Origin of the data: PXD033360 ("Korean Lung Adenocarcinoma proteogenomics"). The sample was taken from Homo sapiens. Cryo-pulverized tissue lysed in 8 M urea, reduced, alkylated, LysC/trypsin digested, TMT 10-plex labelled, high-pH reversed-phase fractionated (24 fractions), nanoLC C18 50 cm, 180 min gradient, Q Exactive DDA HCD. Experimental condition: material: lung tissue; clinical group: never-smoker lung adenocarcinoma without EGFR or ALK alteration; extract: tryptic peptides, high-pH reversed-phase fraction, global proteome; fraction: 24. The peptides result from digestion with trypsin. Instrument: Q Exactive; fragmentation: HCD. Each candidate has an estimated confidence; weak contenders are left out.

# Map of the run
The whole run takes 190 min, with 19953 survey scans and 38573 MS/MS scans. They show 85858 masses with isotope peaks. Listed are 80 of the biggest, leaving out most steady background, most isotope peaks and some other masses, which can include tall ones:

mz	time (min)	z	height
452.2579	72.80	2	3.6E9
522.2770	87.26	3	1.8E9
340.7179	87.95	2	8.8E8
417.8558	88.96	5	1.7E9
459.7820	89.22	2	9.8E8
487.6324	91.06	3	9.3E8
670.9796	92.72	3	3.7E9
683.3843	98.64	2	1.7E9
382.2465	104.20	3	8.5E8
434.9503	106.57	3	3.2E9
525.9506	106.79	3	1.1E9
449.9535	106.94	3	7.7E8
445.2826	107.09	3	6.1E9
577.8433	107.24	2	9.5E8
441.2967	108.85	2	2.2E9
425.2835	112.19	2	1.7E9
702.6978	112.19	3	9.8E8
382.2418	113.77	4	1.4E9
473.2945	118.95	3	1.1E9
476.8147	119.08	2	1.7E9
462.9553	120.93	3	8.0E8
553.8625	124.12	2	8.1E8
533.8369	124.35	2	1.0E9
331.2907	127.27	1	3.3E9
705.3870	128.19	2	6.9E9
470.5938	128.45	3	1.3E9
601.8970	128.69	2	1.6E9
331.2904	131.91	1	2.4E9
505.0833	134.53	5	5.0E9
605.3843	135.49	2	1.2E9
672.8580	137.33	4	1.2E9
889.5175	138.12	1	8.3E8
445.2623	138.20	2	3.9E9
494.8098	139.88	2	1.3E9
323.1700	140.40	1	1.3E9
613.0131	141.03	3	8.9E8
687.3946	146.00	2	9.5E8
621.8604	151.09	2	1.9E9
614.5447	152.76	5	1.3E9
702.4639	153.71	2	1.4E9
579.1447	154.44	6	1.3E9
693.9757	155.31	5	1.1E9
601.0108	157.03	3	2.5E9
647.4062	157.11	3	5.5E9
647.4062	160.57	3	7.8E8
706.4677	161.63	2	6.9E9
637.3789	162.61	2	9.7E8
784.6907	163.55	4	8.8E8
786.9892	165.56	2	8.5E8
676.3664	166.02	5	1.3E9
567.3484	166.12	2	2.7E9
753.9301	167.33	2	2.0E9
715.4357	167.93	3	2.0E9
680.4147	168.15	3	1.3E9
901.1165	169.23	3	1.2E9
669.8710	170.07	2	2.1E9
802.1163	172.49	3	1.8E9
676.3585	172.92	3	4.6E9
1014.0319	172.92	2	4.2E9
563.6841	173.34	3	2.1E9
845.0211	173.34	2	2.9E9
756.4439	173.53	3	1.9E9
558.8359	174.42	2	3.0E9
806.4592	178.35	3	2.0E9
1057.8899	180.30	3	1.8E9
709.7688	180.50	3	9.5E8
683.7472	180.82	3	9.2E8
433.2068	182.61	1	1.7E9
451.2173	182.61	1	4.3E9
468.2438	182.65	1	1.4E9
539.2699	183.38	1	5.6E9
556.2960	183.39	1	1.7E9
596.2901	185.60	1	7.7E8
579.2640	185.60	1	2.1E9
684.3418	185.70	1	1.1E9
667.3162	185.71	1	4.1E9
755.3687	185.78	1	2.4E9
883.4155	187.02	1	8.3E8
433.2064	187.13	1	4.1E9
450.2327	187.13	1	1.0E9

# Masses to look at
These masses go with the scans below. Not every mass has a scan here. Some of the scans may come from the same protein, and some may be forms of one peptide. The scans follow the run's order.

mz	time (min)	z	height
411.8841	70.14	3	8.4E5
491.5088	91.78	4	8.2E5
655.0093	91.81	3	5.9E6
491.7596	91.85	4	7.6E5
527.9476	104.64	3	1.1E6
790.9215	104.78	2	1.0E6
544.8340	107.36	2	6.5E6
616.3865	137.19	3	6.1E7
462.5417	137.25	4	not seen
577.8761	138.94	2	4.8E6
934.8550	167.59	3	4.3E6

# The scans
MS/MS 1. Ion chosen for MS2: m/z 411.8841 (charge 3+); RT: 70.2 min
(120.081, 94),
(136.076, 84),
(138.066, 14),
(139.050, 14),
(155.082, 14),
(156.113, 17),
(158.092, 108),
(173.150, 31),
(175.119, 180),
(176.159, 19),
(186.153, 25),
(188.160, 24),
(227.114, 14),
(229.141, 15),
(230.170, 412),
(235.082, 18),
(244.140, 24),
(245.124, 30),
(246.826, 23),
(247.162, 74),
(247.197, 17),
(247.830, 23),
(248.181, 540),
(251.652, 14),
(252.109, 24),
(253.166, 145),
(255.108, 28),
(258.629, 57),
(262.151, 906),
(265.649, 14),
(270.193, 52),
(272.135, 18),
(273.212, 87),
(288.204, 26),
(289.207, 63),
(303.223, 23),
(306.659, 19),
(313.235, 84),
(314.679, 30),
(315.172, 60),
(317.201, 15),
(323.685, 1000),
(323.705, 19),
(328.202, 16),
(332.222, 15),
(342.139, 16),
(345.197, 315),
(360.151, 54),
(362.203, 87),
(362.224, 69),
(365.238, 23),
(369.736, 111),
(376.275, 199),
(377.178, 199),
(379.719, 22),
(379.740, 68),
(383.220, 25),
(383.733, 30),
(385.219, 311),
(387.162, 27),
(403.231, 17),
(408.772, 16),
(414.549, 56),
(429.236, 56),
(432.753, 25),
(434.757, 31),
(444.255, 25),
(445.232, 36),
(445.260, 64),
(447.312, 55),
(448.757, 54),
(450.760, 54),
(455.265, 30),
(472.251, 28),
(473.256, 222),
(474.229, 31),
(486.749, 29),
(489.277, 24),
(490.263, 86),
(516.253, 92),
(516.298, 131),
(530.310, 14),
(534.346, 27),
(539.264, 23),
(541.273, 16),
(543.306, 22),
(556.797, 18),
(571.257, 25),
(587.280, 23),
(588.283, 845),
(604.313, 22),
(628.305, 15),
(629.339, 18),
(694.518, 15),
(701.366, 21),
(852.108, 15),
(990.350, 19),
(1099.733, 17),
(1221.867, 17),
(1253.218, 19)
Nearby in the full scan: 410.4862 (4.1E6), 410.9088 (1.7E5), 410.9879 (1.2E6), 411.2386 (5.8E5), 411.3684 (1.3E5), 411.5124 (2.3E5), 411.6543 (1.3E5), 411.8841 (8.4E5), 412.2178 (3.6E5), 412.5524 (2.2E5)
Rank 1: [TMT6plex]-DQDLRDSR, high
Source protein: U3 small nucleolar RNA-associated protein NOL7 (NOL7, Q9UMY1)
Annotation: 175.119 y1+ | 262.151 y2+ | 377.178 y3+ | 323.685 y5++ | 445.232 y7++ | 345.197 b1+ | 473.256 b2+ | 588.283 b3+ | 701.366 b4+ | 429.236 b5++ | 486.749 b6++ | 158.092 y1-NH3+ | 244.140 y2-H2O+ | 245.124 y2-NH3+ | 360.151 y3-NH3+ | 516.253 y4-NH3+ | 258.629 y4-NH3++ | 629.339 y5-NH3+ | 314.679 y5-H2O++ | 315.172 y5-NH3++ | 571.257 b3-NH3+ | 317.201 a1+ | 445.260 a2+ | 270.193 int LR | 272.135 int RD | 385.219 int DLR | 472.251 int LRDS | 230.170 intact tag

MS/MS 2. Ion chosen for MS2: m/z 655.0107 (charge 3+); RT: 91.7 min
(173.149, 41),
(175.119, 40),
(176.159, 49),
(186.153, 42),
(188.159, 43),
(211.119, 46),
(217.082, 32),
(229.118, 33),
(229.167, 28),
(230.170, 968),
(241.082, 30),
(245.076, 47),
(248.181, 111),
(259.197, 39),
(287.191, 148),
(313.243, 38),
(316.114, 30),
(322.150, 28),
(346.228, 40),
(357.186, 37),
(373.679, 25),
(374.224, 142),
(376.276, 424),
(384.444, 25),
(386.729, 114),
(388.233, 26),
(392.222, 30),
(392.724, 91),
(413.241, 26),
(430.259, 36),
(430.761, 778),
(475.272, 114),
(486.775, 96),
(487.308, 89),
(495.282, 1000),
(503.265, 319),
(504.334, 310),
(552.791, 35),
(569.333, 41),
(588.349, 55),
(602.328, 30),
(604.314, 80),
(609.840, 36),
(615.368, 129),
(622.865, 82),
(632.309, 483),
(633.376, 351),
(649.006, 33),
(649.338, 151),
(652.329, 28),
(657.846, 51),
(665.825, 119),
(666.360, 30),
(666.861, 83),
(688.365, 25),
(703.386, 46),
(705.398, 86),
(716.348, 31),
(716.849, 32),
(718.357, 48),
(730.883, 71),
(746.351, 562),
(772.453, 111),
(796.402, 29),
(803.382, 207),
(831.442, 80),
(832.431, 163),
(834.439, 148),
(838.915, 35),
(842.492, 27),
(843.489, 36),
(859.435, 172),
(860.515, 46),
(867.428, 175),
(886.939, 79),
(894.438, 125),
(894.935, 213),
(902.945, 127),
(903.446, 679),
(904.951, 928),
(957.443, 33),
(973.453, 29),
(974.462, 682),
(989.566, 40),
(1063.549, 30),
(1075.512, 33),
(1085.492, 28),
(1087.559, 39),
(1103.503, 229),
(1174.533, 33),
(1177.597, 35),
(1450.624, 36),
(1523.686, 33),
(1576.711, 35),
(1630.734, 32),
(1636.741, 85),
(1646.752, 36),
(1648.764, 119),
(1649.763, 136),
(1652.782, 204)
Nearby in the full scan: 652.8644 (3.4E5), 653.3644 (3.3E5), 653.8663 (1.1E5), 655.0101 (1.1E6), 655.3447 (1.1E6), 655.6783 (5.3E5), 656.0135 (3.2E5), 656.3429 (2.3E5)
Rank 1: [TMT6plex]-GSEENLDEAREQK[TMT6plex], high
Source protein: Alpha-adducin (ADD1, P35611)
Annotation: 376.276 y1+ | 504.334 y2+ | 633.376 y3+ | 860.515 y5+ | 430.761 y5++ | 989.566 y6+ | 495.282 y6++ | 552.791 y7++ | 666.360 y9++ | 730.883 y10++ | 838.915 y12++ | 287.191 b1+ | 374.224 b2+ | 503.265 b3+ | 632.309 b4+ | 746.351 b5+ | 859.435 b6+ | 974.462 b7+ | 1103.503 b8+ | 1174.533 b9+ | 665.825 b10++ | 487.308 y2-NH3+ | 615.368 y3-H2O+ | 772.453 y4-NH3+ | 386.729 y4-NH3++ | 843.489 y5-NH3+ | 1087.559 y7-NH3+ | 657.846 y9-NH3++ | 957.443 b7-NH3+ | 1085.492 b8-H2O+ | 259.197 a1+ | 346.228 a2+ | 475.272 a3+ | 604.314 a4+ | 718.357 a5+ | 831.442 a6+ | 1075.512 a8+ | 649.006 prec-H2O+++ | 649.338 prec-NH3+++ | 217.082 int SE | 229.118 int LD | 245.076 int DE | 316.114 int DEA | 357.186 int EAR | 230.170 intact tag

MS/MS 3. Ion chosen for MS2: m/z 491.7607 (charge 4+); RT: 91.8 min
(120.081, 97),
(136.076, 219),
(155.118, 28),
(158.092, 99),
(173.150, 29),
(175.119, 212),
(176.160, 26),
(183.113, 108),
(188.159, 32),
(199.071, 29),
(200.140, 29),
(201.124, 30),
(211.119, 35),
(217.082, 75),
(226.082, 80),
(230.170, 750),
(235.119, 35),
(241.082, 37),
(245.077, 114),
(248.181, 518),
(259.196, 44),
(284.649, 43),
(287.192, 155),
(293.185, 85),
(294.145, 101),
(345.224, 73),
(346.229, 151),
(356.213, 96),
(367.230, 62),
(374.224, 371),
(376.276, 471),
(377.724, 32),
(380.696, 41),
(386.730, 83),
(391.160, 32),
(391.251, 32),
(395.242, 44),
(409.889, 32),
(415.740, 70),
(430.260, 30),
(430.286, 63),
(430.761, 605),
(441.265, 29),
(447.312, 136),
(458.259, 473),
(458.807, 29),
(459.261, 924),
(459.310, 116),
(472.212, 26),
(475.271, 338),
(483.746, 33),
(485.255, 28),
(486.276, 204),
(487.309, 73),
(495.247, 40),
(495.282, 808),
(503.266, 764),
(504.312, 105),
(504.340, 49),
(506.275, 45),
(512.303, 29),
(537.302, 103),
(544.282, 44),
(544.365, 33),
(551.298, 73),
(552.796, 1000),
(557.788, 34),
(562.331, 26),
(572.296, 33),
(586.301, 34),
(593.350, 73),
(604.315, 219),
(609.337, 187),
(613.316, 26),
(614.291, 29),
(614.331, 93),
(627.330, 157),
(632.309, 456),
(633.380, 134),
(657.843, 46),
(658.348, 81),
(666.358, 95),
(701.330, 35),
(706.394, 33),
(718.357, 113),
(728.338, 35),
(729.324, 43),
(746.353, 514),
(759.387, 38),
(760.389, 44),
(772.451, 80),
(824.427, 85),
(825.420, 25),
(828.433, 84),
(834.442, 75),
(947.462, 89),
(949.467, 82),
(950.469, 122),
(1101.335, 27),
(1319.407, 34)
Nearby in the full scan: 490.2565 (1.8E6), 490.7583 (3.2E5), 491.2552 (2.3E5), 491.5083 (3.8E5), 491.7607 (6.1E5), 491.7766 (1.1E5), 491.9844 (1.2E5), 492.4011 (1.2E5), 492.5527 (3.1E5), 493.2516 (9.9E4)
Rank 1: [TMT6plex]-GSEENLDEAREQK[TMT6plex] as its M+1 isotope, high
Source protein: Alpha-adducin (ADD1, P35611)
Annotation: 376.276 y1+ | 633.380 y3+ | 395.242 y4++ | 430.761 y5++ | 495.282 y6++ | 552.796 y7++ | 609.337 y8++ | 666.358 y9++ | 287.192 b1+ | 374.224 b2+ | 503.266 b3+ | 632.309 b4+ | 746.353 b5+ | 487.309 y2-NH3+ | 772.451 y4-NH3+ | 386.730 y4-NH3++ | 486.276 y6-H2O++ | 544.282 y7-NH3++ | 657.843 y9-NH3++ | 356.213 b2-H2O+ | 485.255 b3-H2O+ | 728.338 b5-H2O+ | 729.324 b5-NH3+ | 259.196 a1+ | 346.229 a2+ | 475.271 a3+ | 604.315 a4+ | 718.357 a5+ | 199.071 int SE-H2O | 217.082 int SE | 245.077 int DE | 472.212 int DEAR | 230.170 intact tag | 658.348 y9-NH3++ isotope

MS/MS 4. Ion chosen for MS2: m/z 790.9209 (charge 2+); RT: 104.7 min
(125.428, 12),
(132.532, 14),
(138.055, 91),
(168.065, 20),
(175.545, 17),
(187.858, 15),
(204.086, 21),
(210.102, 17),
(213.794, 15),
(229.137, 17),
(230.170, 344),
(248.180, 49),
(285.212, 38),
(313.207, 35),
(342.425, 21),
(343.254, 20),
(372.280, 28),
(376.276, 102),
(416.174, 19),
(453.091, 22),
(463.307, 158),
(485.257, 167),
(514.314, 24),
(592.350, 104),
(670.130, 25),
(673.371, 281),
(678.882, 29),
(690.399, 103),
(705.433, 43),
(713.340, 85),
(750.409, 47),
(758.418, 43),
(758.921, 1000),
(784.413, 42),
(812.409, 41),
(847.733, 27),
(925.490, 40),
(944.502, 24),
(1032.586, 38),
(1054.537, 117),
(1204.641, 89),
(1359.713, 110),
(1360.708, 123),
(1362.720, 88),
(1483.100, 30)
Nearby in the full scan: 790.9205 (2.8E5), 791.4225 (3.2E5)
Rank 1: [TMT6plex]-M[Oxidation]GDNNVIESK[TMT6plex], fairly high
Source protein: Dynactin subunit 6 (DCTN6, O00399)
Annotation: 376.276 y1+ | 463.307 y2+ | 592.350 y3+ | 705.433 y4+ | 1032.586 y7+ | 1204.641 y9+ | 485.257 b3-CH4SO+ | 713.340 b5-CH4SO+ | 812.409 b6-CH4SO+ | 925.490 b7-CH4SO+ | 1054.537 b8-CH4SO+ | 758.921 prec-CH4SO++ | 230.170 intact tag

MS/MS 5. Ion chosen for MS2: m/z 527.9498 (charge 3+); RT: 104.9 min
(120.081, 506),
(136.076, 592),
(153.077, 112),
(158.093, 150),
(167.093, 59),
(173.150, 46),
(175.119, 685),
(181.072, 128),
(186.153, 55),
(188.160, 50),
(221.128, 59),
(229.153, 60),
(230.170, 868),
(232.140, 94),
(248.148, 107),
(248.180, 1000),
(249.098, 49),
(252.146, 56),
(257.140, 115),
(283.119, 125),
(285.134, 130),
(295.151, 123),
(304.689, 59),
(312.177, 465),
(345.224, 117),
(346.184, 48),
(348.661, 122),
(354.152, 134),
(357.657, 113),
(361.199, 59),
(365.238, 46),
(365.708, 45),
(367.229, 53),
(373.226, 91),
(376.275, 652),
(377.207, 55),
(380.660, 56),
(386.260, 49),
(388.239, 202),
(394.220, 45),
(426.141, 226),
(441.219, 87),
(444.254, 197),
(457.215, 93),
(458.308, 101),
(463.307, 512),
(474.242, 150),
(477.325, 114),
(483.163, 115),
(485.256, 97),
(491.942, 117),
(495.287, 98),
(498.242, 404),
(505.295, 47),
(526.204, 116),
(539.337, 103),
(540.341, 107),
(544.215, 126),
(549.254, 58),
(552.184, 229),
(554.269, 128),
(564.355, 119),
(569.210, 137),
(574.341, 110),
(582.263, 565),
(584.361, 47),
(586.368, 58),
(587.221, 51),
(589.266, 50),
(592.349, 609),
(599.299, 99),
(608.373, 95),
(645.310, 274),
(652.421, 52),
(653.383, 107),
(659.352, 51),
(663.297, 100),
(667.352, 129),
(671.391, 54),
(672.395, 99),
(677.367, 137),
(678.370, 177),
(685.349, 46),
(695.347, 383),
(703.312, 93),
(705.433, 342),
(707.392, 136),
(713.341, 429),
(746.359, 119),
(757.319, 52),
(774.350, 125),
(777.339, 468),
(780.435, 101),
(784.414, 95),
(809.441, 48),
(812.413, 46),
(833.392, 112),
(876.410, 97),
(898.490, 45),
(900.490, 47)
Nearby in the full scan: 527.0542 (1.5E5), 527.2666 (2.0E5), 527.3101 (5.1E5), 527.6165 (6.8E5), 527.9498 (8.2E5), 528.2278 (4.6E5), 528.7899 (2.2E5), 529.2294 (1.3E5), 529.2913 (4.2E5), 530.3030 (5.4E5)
Rank 1: [TMT6plex]-M[Oxidation]GDNNVIESK[TMT6plex] as its M+1 isotope, high
Source protein: Dynactin subunit 6 (DCTN6, O00399)
Annotation: 376.275 y1+ | 463.307 y2+ | 592.349 y3+ | 705.433 y4+ | 377.207 b1+ | 549.254 b3+ | 663.297 b4+ | 777.339 b5+ | 876.410 b6+ | 574.341 y3-H2O+ | 485.256 b3-CH4SO+ | 599.299 b4-CH4SO+ | 713.341 b5-CH4SO+ | 812.413 b6-CH4SO+ | 230.170 intact tag

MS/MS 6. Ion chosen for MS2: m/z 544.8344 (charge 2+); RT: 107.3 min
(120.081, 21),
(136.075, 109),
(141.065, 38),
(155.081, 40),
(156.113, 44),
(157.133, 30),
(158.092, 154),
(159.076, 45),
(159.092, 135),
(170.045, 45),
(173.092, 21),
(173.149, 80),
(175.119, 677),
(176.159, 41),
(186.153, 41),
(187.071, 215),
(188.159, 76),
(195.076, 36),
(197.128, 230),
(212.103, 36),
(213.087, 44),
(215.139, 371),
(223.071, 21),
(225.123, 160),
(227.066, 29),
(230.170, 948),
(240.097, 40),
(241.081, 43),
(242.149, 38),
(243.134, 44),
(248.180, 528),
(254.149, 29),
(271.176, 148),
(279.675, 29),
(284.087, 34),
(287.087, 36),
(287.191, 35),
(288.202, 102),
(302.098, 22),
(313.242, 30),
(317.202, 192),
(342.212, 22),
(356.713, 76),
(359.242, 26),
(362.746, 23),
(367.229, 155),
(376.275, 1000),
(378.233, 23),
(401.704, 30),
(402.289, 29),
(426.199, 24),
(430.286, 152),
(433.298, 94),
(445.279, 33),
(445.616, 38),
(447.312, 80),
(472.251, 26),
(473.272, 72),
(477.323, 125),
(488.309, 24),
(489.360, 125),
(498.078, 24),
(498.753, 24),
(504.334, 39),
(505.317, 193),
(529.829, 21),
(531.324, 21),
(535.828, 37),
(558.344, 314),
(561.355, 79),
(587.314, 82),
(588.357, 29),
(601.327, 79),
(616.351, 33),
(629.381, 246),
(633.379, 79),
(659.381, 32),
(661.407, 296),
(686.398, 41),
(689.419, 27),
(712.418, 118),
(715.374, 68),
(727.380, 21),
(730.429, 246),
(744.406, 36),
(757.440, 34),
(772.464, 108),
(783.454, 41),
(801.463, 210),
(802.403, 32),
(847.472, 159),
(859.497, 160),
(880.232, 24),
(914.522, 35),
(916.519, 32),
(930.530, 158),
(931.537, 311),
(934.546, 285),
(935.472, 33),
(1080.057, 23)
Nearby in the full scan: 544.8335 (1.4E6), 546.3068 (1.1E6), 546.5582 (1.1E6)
Rank 1: [TMT6plex]-SLQATALR, high
Source protein: Testis-expressed protein 10 (TEX10, Q9NXF1)
Annotation: 175.119 y1+ | 288.202 y2+ | 359.242 y3+ | 531.324 y5+ | 659.381 y6+ | 772.464 y7+ | 317.202 b1+ | 430.286 b2+ | 558.344 b3+ | 629.381 b4+ | 730.429 b5+ | 801.463 b6+ | 158.092 y1-NH3+ | 271.176 y2-NH3+ | 342.212 y3-NH3+ | 712.418 b5-H2O+ | 783.454 b6-H2O+ | 402.289 a2+ | 535.828 prec-H2O++ | 230.170 intact tag

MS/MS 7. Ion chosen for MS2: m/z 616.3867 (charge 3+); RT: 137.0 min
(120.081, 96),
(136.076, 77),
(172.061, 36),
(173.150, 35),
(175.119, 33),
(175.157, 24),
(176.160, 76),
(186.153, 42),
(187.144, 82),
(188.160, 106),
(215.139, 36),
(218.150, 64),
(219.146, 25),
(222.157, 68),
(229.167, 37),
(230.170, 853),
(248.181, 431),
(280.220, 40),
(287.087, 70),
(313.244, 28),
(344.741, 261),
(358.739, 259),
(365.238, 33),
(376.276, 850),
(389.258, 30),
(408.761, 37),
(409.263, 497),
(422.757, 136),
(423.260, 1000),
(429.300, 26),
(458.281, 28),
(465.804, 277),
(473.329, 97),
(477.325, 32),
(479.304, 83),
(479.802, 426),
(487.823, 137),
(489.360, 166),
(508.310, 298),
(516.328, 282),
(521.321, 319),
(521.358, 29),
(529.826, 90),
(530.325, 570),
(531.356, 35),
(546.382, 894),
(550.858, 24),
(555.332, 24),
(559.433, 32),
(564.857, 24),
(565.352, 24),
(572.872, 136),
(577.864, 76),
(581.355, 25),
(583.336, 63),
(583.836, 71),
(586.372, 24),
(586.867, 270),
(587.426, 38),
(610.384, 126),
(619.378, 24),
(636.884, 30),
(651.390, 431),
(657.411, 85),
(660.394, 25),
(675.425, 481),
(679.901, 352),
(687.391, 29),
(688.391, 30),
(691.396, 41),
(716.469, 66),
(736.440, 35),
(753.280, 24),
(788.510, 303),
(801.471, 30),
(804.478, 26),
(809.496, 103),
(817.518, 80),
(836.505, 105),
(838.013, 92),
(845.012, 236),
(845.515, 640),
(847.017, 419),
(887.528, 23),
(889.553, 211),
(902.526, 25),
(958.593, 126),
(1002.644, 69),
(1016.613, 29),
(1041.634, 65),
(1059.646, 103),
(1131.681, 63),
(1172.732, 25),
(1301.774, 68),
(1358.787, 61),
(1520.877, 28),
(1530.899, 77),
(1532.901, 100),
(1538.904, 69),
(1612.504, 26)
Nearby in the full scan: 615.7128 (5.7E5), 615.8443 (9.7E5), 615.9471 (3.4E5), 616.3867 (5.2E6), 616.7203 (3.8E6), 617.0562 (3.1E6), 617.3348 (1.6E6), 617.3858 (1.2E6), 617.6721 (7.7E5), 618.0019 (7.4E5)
Rank 1: [TMT6plex]-K[TMT6plex]EELTLEGIK[TMT6plex], high
Source protein: Eukaryotic initiation factor 4A-II (EIF4A2, Q14240)
Annotation: 376.276 y1+ | 489.360 y2+ | 546.382 y3+ | 675.425 y4+ | 788.510 y5+ | 889.553 y6+ | 1002.644 y7+ | 1131.681 y8+ | 587.426 b1+ | 716.469 b2+ | 358.739 b2++ | 845.515 b3+ | 423.260 b3++ | 958.593 b4+ | 479.802 b4++ | 1059.646 b5+ | 530.325 b5++ | 1172.732 b6+ | 586.867 b6++ | 1301.774 b7+ | 651.390 b7++ | 1358.787 b8+ | 679.901 b8++ | 736.440 b9++ | 657.411 y4-H2O+ | 1041.634 b5-H2O+ | 521.321 b5-H2O++ | 577.864 b6-H2O++ | 559.433 a1+ | 817.518 a3+ | 610.384 prec-H2O+++ | 187.144 int LT-CO | 215.139 int LT | 230.170 intact tag

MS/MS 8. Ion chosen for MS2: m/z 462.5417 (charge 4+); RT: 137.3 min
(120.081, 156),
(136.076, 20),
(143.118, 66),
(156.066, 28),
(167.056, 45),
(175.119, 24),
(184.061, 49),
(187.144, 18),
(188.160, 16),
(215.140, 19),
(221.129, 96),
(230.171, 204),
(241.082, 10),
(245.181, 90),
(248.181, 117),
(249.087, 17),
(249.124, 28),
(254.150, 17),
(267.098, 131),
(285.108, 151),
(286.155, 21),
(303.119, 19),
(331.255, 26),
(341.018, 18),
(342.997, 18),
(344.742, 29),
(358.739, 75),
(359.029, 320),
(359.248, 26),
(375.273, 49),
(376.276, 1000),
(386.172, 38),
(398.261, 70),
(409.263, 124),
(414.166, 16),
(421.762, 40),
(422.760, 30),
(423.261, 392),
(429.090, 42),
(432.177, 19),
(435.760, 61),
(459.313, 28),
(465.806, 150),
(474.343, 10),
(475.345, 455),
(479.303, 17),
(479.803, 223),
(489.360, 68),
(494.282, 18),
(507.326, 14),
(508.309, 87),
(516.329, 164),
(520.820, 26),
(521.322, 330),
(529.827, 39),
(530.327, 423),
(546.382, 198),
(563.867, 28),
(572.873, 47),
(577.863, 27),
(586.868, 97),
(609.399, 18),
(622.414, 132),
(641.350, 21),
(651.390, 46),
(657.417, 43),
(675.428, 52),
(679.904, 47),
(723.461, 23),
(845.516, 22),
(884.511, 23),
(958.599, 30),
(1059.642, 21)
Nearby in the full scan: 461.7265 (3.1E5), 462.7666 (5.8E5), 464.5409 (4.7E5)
Same neutral mass as scan 7, in a different charge state and at about the same time. The peaks in common include that scan's b5++, b6++, b7++, b8++, y1+, y2+, y3+ and y4+.
Rank 1: [TMT6plex]-K[TMT6plex]EELTLEGIK[TMT6plex], high
Source protein: Eukaryotic initiation factor 4A-II (EIF4A2, Q14240)
Annotation: 376.276 y1+ | 489.360 y2+ | 245.181 y2++ | 546.382 y3+ | 675.428 y4+ | 358.739 b2++ | 845.516 b3+ | 423.261 b3++ | 958.599 b4+ | 479.803 b4++ | 1059.642 b5+ | 530.327 b5++ | 586.868 b6++ | 651.390 b7++ | 679.904 b8++ | 359.248 y1-NH3+ | 657.417 y4-H2O+ | 521.322 b5-H2O++ | 577.863 b6-H2O++ | 187.144 int LT-CO | 215.140 int LT | 230.171 intact tag

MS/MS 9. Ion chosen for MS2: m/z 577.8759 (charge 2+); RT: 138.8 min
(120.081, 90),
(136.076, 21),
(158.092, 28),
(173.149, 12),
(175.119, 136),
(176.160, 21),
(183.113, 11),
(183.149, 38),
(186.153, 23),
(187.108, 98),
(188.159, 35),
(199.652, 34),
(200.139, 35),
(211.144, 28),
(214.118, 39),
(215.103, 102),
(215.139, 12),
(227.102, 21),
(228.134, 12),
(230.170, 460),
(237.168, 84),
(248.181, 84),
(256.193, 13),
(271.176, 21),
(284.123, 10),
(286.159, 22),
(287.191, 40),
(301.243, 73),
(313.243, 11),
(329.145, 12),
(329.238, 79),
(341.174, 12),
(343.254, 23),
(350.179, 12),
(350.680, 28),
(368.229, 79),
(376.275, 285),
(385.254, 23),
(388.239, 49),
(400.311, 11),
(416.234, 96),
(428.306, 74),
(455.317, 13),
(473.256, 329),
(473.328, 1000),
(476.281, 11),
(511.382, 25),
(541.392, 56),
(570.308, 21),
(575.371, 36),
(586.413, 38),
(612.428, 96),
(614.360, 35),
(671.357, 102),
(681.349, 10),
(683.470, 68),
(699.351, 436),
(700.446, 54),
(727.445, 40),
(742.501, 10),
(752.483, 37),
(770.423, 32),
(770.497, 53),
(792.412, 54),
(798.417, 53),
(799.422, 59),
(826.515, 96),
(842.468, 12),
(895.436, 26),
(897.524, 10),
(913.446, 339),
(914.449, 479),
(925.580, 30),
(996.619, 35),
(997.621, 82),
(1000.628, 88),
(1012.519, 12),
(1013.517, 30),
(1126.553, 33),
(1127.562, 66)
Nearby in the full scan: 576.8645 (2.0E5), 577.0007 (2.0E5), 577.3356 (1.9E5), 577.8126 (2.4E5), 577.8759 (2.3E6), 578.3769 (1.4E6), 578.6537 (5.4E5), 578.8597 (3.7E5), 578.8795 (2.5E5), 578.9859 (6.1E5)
Rank 1: [TMT6plex]-VVLAASPLR, high
Source protein: Protein mono-ADP-ribosyltransferase PARP12 (PARP12, Q9H0J9)
Annotation: 175.119 y1+ | 385.254 y3+ | 614.360 y6+ | 727.445 y7+ | 826.515 y8+ | 329.238 b1+ | 428.306 b2+ | 541.392 b3+ | 612.428 b4+ | 683.470 b5+ | 770.497 b6+ | 158.092 y1-NH3+ | 271.176 y2-NH3+ | 368.229 y3-NH3+ | 228.134 y4-NH3++ | 752.483 b6-H2O+ | 301.243 a1+ | 400.311 a2+ | 742.501 a6+ | 230.170 intact tag

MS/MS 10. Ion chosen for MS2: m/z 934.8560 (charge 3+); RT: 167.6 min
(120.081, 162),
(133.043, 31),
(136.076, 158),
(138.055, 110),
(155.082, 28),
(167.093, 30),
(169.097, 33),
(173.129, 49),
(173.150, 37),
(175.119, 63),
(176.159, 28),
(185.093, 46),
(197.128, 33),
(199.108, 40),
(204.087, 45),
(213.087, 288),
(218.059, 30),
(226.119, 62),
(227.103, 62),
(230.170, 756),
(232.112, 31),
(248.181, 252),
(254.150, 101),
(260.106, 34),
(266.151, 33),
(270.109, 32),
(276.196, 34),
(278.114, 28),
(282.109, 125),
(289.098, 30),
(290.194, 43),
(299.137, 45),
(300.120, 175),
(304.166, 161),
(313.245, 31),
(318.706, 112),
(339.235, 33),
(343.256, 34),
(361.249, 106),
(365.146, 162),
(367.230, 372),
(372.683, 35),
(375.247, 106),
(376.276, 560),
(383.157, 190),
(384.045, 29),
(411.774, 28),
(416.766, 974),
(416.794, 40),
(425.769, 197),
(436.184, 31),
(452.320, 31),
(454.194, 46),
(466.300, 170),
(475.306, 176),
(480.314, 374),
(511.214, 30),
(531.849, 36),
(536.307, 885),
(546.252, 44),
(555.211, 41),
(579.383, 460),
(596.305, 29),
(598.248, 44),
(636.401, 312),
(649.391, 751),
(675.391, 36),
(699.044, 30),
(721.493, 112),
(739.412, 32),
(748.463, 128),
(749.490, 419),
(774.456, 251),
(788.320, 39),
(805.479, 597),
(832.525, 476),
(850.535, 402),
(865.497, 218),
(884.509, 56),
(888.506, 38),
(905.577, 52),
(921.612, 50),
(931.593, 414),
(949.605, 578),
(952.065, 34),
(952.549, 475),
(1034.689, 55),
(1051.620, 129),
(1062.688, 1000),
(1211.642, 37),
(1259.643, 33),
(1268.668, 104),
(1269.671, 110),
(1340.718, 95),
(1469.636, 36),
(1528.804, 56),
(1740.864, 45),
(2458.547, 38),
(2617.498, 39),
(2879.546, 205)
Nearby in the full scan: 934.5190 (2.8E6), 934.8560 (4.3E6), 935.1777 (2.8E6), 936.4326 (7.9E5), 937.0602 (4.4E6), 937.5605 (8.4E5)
Rank 1: [TMT6plex]-HLVGLTVIPDSTAGC[Carbamidomethyl]VFGVIC[Carbamidomethyl]K[TMT6plex] as its M+1 isotope, high
Source protein: Testis-expressed protein 10 (TEX10, Q9NXF1)
Annotation: 376.276 y1+ | 536.307 y2+ | 649.391 y3+ | 748.463 y4+ | 805.479 y5+ | 952.549 y6+ | 1051.620 y7+ | 1211.642 y8+ | 1268.668 y9+ | 367.230 b1+ | 480.314 b2+ | 579.383 b3+ | 290.194 b3++ | 636.401 b4+ | 318.706 b4++ | 749.490 b5+ | 375.247 b5++ | 850.535 b6+ | 425.769 b6++ | 949.605 b7+ | 475.306 b7++ | 1062.688 b8+ | 531.849 b8++ | 832.525 b6-H2O+ | 416.766 b6-H2O++ | 931.593 b7-H2O+ | 466.300 b7-H2O++ | 339.235 a1+ | 452.320 a2+ | 721.493 a5+ | 921.612 a7+ | 1034.689 a8+ | 185.093 int PD-CO | 213.087 int PD | 218.059 int GC[Carbamidomethyl] | 232.112 int C[Carbamidomethyl]V-CO | 260.106 int C[Carbamidomethyl]V | 282.109 int PDS-H2O | 289.098 int AGC[Carbamidomethyl] | 300.120 int PDS | 304.166 int VFG | 120.081 F immonium | 133.043 C(cam) immonium | 230.170 intact tag | 1269.671 y9+ isotope

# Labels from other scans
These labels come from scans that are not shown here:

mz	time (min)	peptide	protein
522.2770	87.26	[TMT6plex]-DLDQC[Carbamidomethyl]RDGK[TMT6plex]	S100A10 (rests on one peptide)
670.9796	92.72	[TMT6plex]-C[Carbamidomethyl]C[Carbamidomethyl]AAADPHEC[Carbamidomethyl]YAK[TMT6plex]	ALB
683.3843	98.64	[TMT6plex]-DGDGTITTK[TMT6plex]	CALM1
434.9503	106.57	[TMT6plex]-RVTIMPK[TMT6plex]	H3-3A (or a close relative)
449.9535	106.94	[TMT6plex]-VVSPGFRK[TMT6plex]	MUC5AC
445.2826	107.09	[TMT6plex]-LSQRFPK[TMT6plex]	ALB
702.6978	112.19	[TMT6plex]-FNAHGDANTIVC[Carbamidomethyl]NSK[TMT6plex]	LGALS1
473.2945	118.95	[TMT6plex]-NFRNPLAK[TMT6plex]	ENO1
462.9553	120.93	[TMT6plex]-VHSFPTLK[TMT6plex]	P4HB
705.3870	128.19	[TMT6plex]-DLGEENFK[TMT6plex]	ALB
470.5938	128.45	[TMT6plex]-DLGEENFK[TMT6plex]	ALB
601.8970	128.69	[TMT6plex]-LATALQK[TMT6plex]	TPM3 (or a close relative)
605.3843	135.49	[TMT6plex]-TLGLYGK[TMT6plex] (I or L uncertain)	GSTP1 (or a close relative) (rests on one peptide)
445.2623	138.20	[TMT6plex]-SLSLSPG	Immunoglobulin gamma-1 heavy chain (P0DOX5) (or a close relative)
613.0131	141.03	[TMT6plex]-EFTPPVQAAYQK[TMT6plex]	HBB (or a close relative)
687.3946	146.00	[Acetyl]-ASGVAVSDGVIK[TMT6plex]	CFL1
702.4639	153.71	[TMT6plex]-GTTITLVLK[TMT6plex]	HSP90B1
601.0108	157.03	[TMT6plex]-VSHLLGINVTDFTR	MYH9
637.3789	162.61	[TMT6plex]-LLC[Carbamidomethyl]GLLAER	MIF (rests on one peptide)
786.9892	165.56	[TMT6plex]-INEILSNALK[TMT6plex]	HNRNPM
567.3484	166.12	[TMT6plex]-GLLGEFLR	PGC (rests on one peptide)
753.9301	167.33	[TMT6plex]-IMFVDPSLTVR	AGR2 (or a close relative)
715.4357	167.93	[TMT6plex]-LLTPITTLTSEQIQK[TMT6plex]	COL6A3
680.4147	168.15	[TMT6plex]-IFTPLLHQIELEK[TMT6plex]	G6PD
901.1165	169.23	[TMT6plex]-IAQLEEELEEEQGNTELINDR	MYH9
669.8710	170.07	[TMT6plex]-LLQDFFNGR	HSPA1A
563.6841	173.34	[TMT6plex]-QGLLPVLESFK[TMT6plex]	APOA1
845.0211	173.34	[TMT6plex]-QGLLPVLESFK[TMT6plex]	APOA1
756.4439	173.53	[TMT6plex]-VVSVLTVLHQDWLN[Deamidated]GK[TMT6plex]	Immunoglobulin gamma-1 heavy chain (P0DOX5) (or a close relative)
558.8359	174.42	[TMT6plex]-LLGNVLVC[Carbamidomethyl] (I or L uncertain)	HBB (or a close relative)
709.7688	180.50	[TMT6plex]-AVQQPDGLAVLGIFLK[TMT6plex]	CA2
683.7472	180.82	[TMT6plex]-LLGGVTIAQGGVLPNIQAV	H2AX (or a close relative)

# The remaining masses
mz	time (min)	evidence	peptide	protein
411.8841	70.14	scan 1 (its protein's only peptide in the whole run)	[TMT6plex]-DQDLRDSR	NOL7 (rests on one peptide)
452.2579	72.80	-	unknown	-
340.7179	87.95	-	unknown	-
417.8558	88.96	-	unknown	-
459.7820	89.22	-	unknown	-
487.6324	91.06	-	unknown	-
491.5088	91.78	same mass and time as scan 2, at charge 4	[TMT6plex]-GSEENLDEAREQK[TMT6plex]	ADD1
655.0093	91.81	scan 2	[TMT6plex]-GSEENLDEAREQK[TMT6plex]	ADD1
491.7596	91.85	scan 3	[TMT6plex]-GSEENLDEAREQK[TMT6plex] as its M+1 isotope	ADD1
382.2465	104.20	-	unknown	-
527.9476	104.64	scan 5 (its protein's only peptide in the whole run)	[TMT6plex]-M[Oxidation]GDNNVIESK[TMT6plex] as its M+1 isotope	DCTN6 (rests on one peptide)
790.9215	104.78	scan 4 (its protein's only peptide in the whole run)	[TMT6plex]-M[Oxidation]GDNNVIESK[TMT6plex]	DCTN6 (rests on one peptide)
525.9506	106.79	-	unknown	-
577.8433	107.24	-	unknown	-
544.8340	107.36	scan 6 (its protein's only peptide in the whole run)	[TMT6plex]-SLQATALR	TEX10 (rests on one peptide)
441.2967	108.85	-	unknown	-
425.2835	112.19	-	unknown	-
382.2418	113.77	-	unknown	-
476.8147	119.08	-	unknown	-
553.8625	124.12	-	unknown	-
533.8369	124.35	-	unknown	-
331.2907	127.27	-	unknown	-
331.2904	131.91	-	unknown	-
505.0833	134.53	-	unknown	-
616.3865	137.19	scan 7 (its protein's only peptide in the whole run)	[TMT6plex]-K[TMT6plex]EELTLEGIK[TMT6plex]	EIF4A2 (rests on one peptide)
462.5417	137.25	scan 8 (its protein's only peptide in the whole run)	[TMT6plex]-K[TMT6plex]EELTLEGIK[TMT6plex]	EIF4A2 (rests on one peptide)
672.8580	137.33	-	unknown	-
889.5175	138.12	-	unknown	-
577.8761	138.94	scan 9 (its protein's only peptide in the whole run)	[TMT6plex]-VVLAASPLR	PARP12 (rests on one peptide)
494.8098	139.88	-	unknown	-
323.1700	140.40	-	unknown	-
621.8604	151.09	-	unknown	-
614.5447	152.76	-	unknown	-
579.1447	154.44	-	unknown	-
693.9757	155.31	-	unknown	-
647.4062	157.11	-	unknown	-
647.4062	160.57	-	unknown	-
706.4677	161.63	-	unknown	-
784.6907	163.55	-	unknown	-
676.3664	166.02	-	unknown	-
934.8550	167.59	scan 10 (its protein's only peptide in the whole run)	[TMT6plex]-HLVGLTVIPDSTAGC[Carbamidomethyl]VFGVIC[Carbamidomethyl]K[TMT6plex] as its M+1 isotope	TEX10 (rests on one peptide)
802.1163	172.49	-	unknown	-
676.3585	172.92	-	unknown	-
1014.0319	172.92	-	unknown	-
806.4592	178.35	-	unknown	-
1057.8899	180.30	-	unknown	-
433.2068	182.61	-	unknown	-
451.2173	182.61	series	likely an ethoxylated polymer, one of a series with steps of C2H4O	-
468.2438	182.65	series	likely an ethoxylated polymer, one of a series with steps of C2H4O	-
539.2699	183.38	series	likely an ethoxylated polymer, one of a series with steps of C2H4O	-
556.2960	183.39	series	likely an ethoxylated polymer, one of a series with steps of C2H4O	-
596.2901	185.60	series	likely an ethoxylated polymer, one of a series with steps of C2H4O	-
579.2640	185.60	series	likely an ethoxylated polymer, one of a series with steps of C2H4O	-
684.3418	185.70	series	likely an ethoxylated polymer, one of a series with steps of C2H4O	-
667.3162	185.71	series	likely an ethoxylated polymer, one of a series with steps of C2H4O	-
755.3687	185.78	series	likely an ethoxylated polymer, one of a series with steps of C2H4O	-
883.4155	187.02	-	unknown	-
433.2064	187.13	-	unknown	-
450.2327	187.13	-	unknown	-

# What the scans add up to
- Scans 6 and 10: 2 peptides of Testis-expressed protein 10 (TEX10, Q9NXF1). These scans cover residues 591-598 and 760-781 of its 929 residues.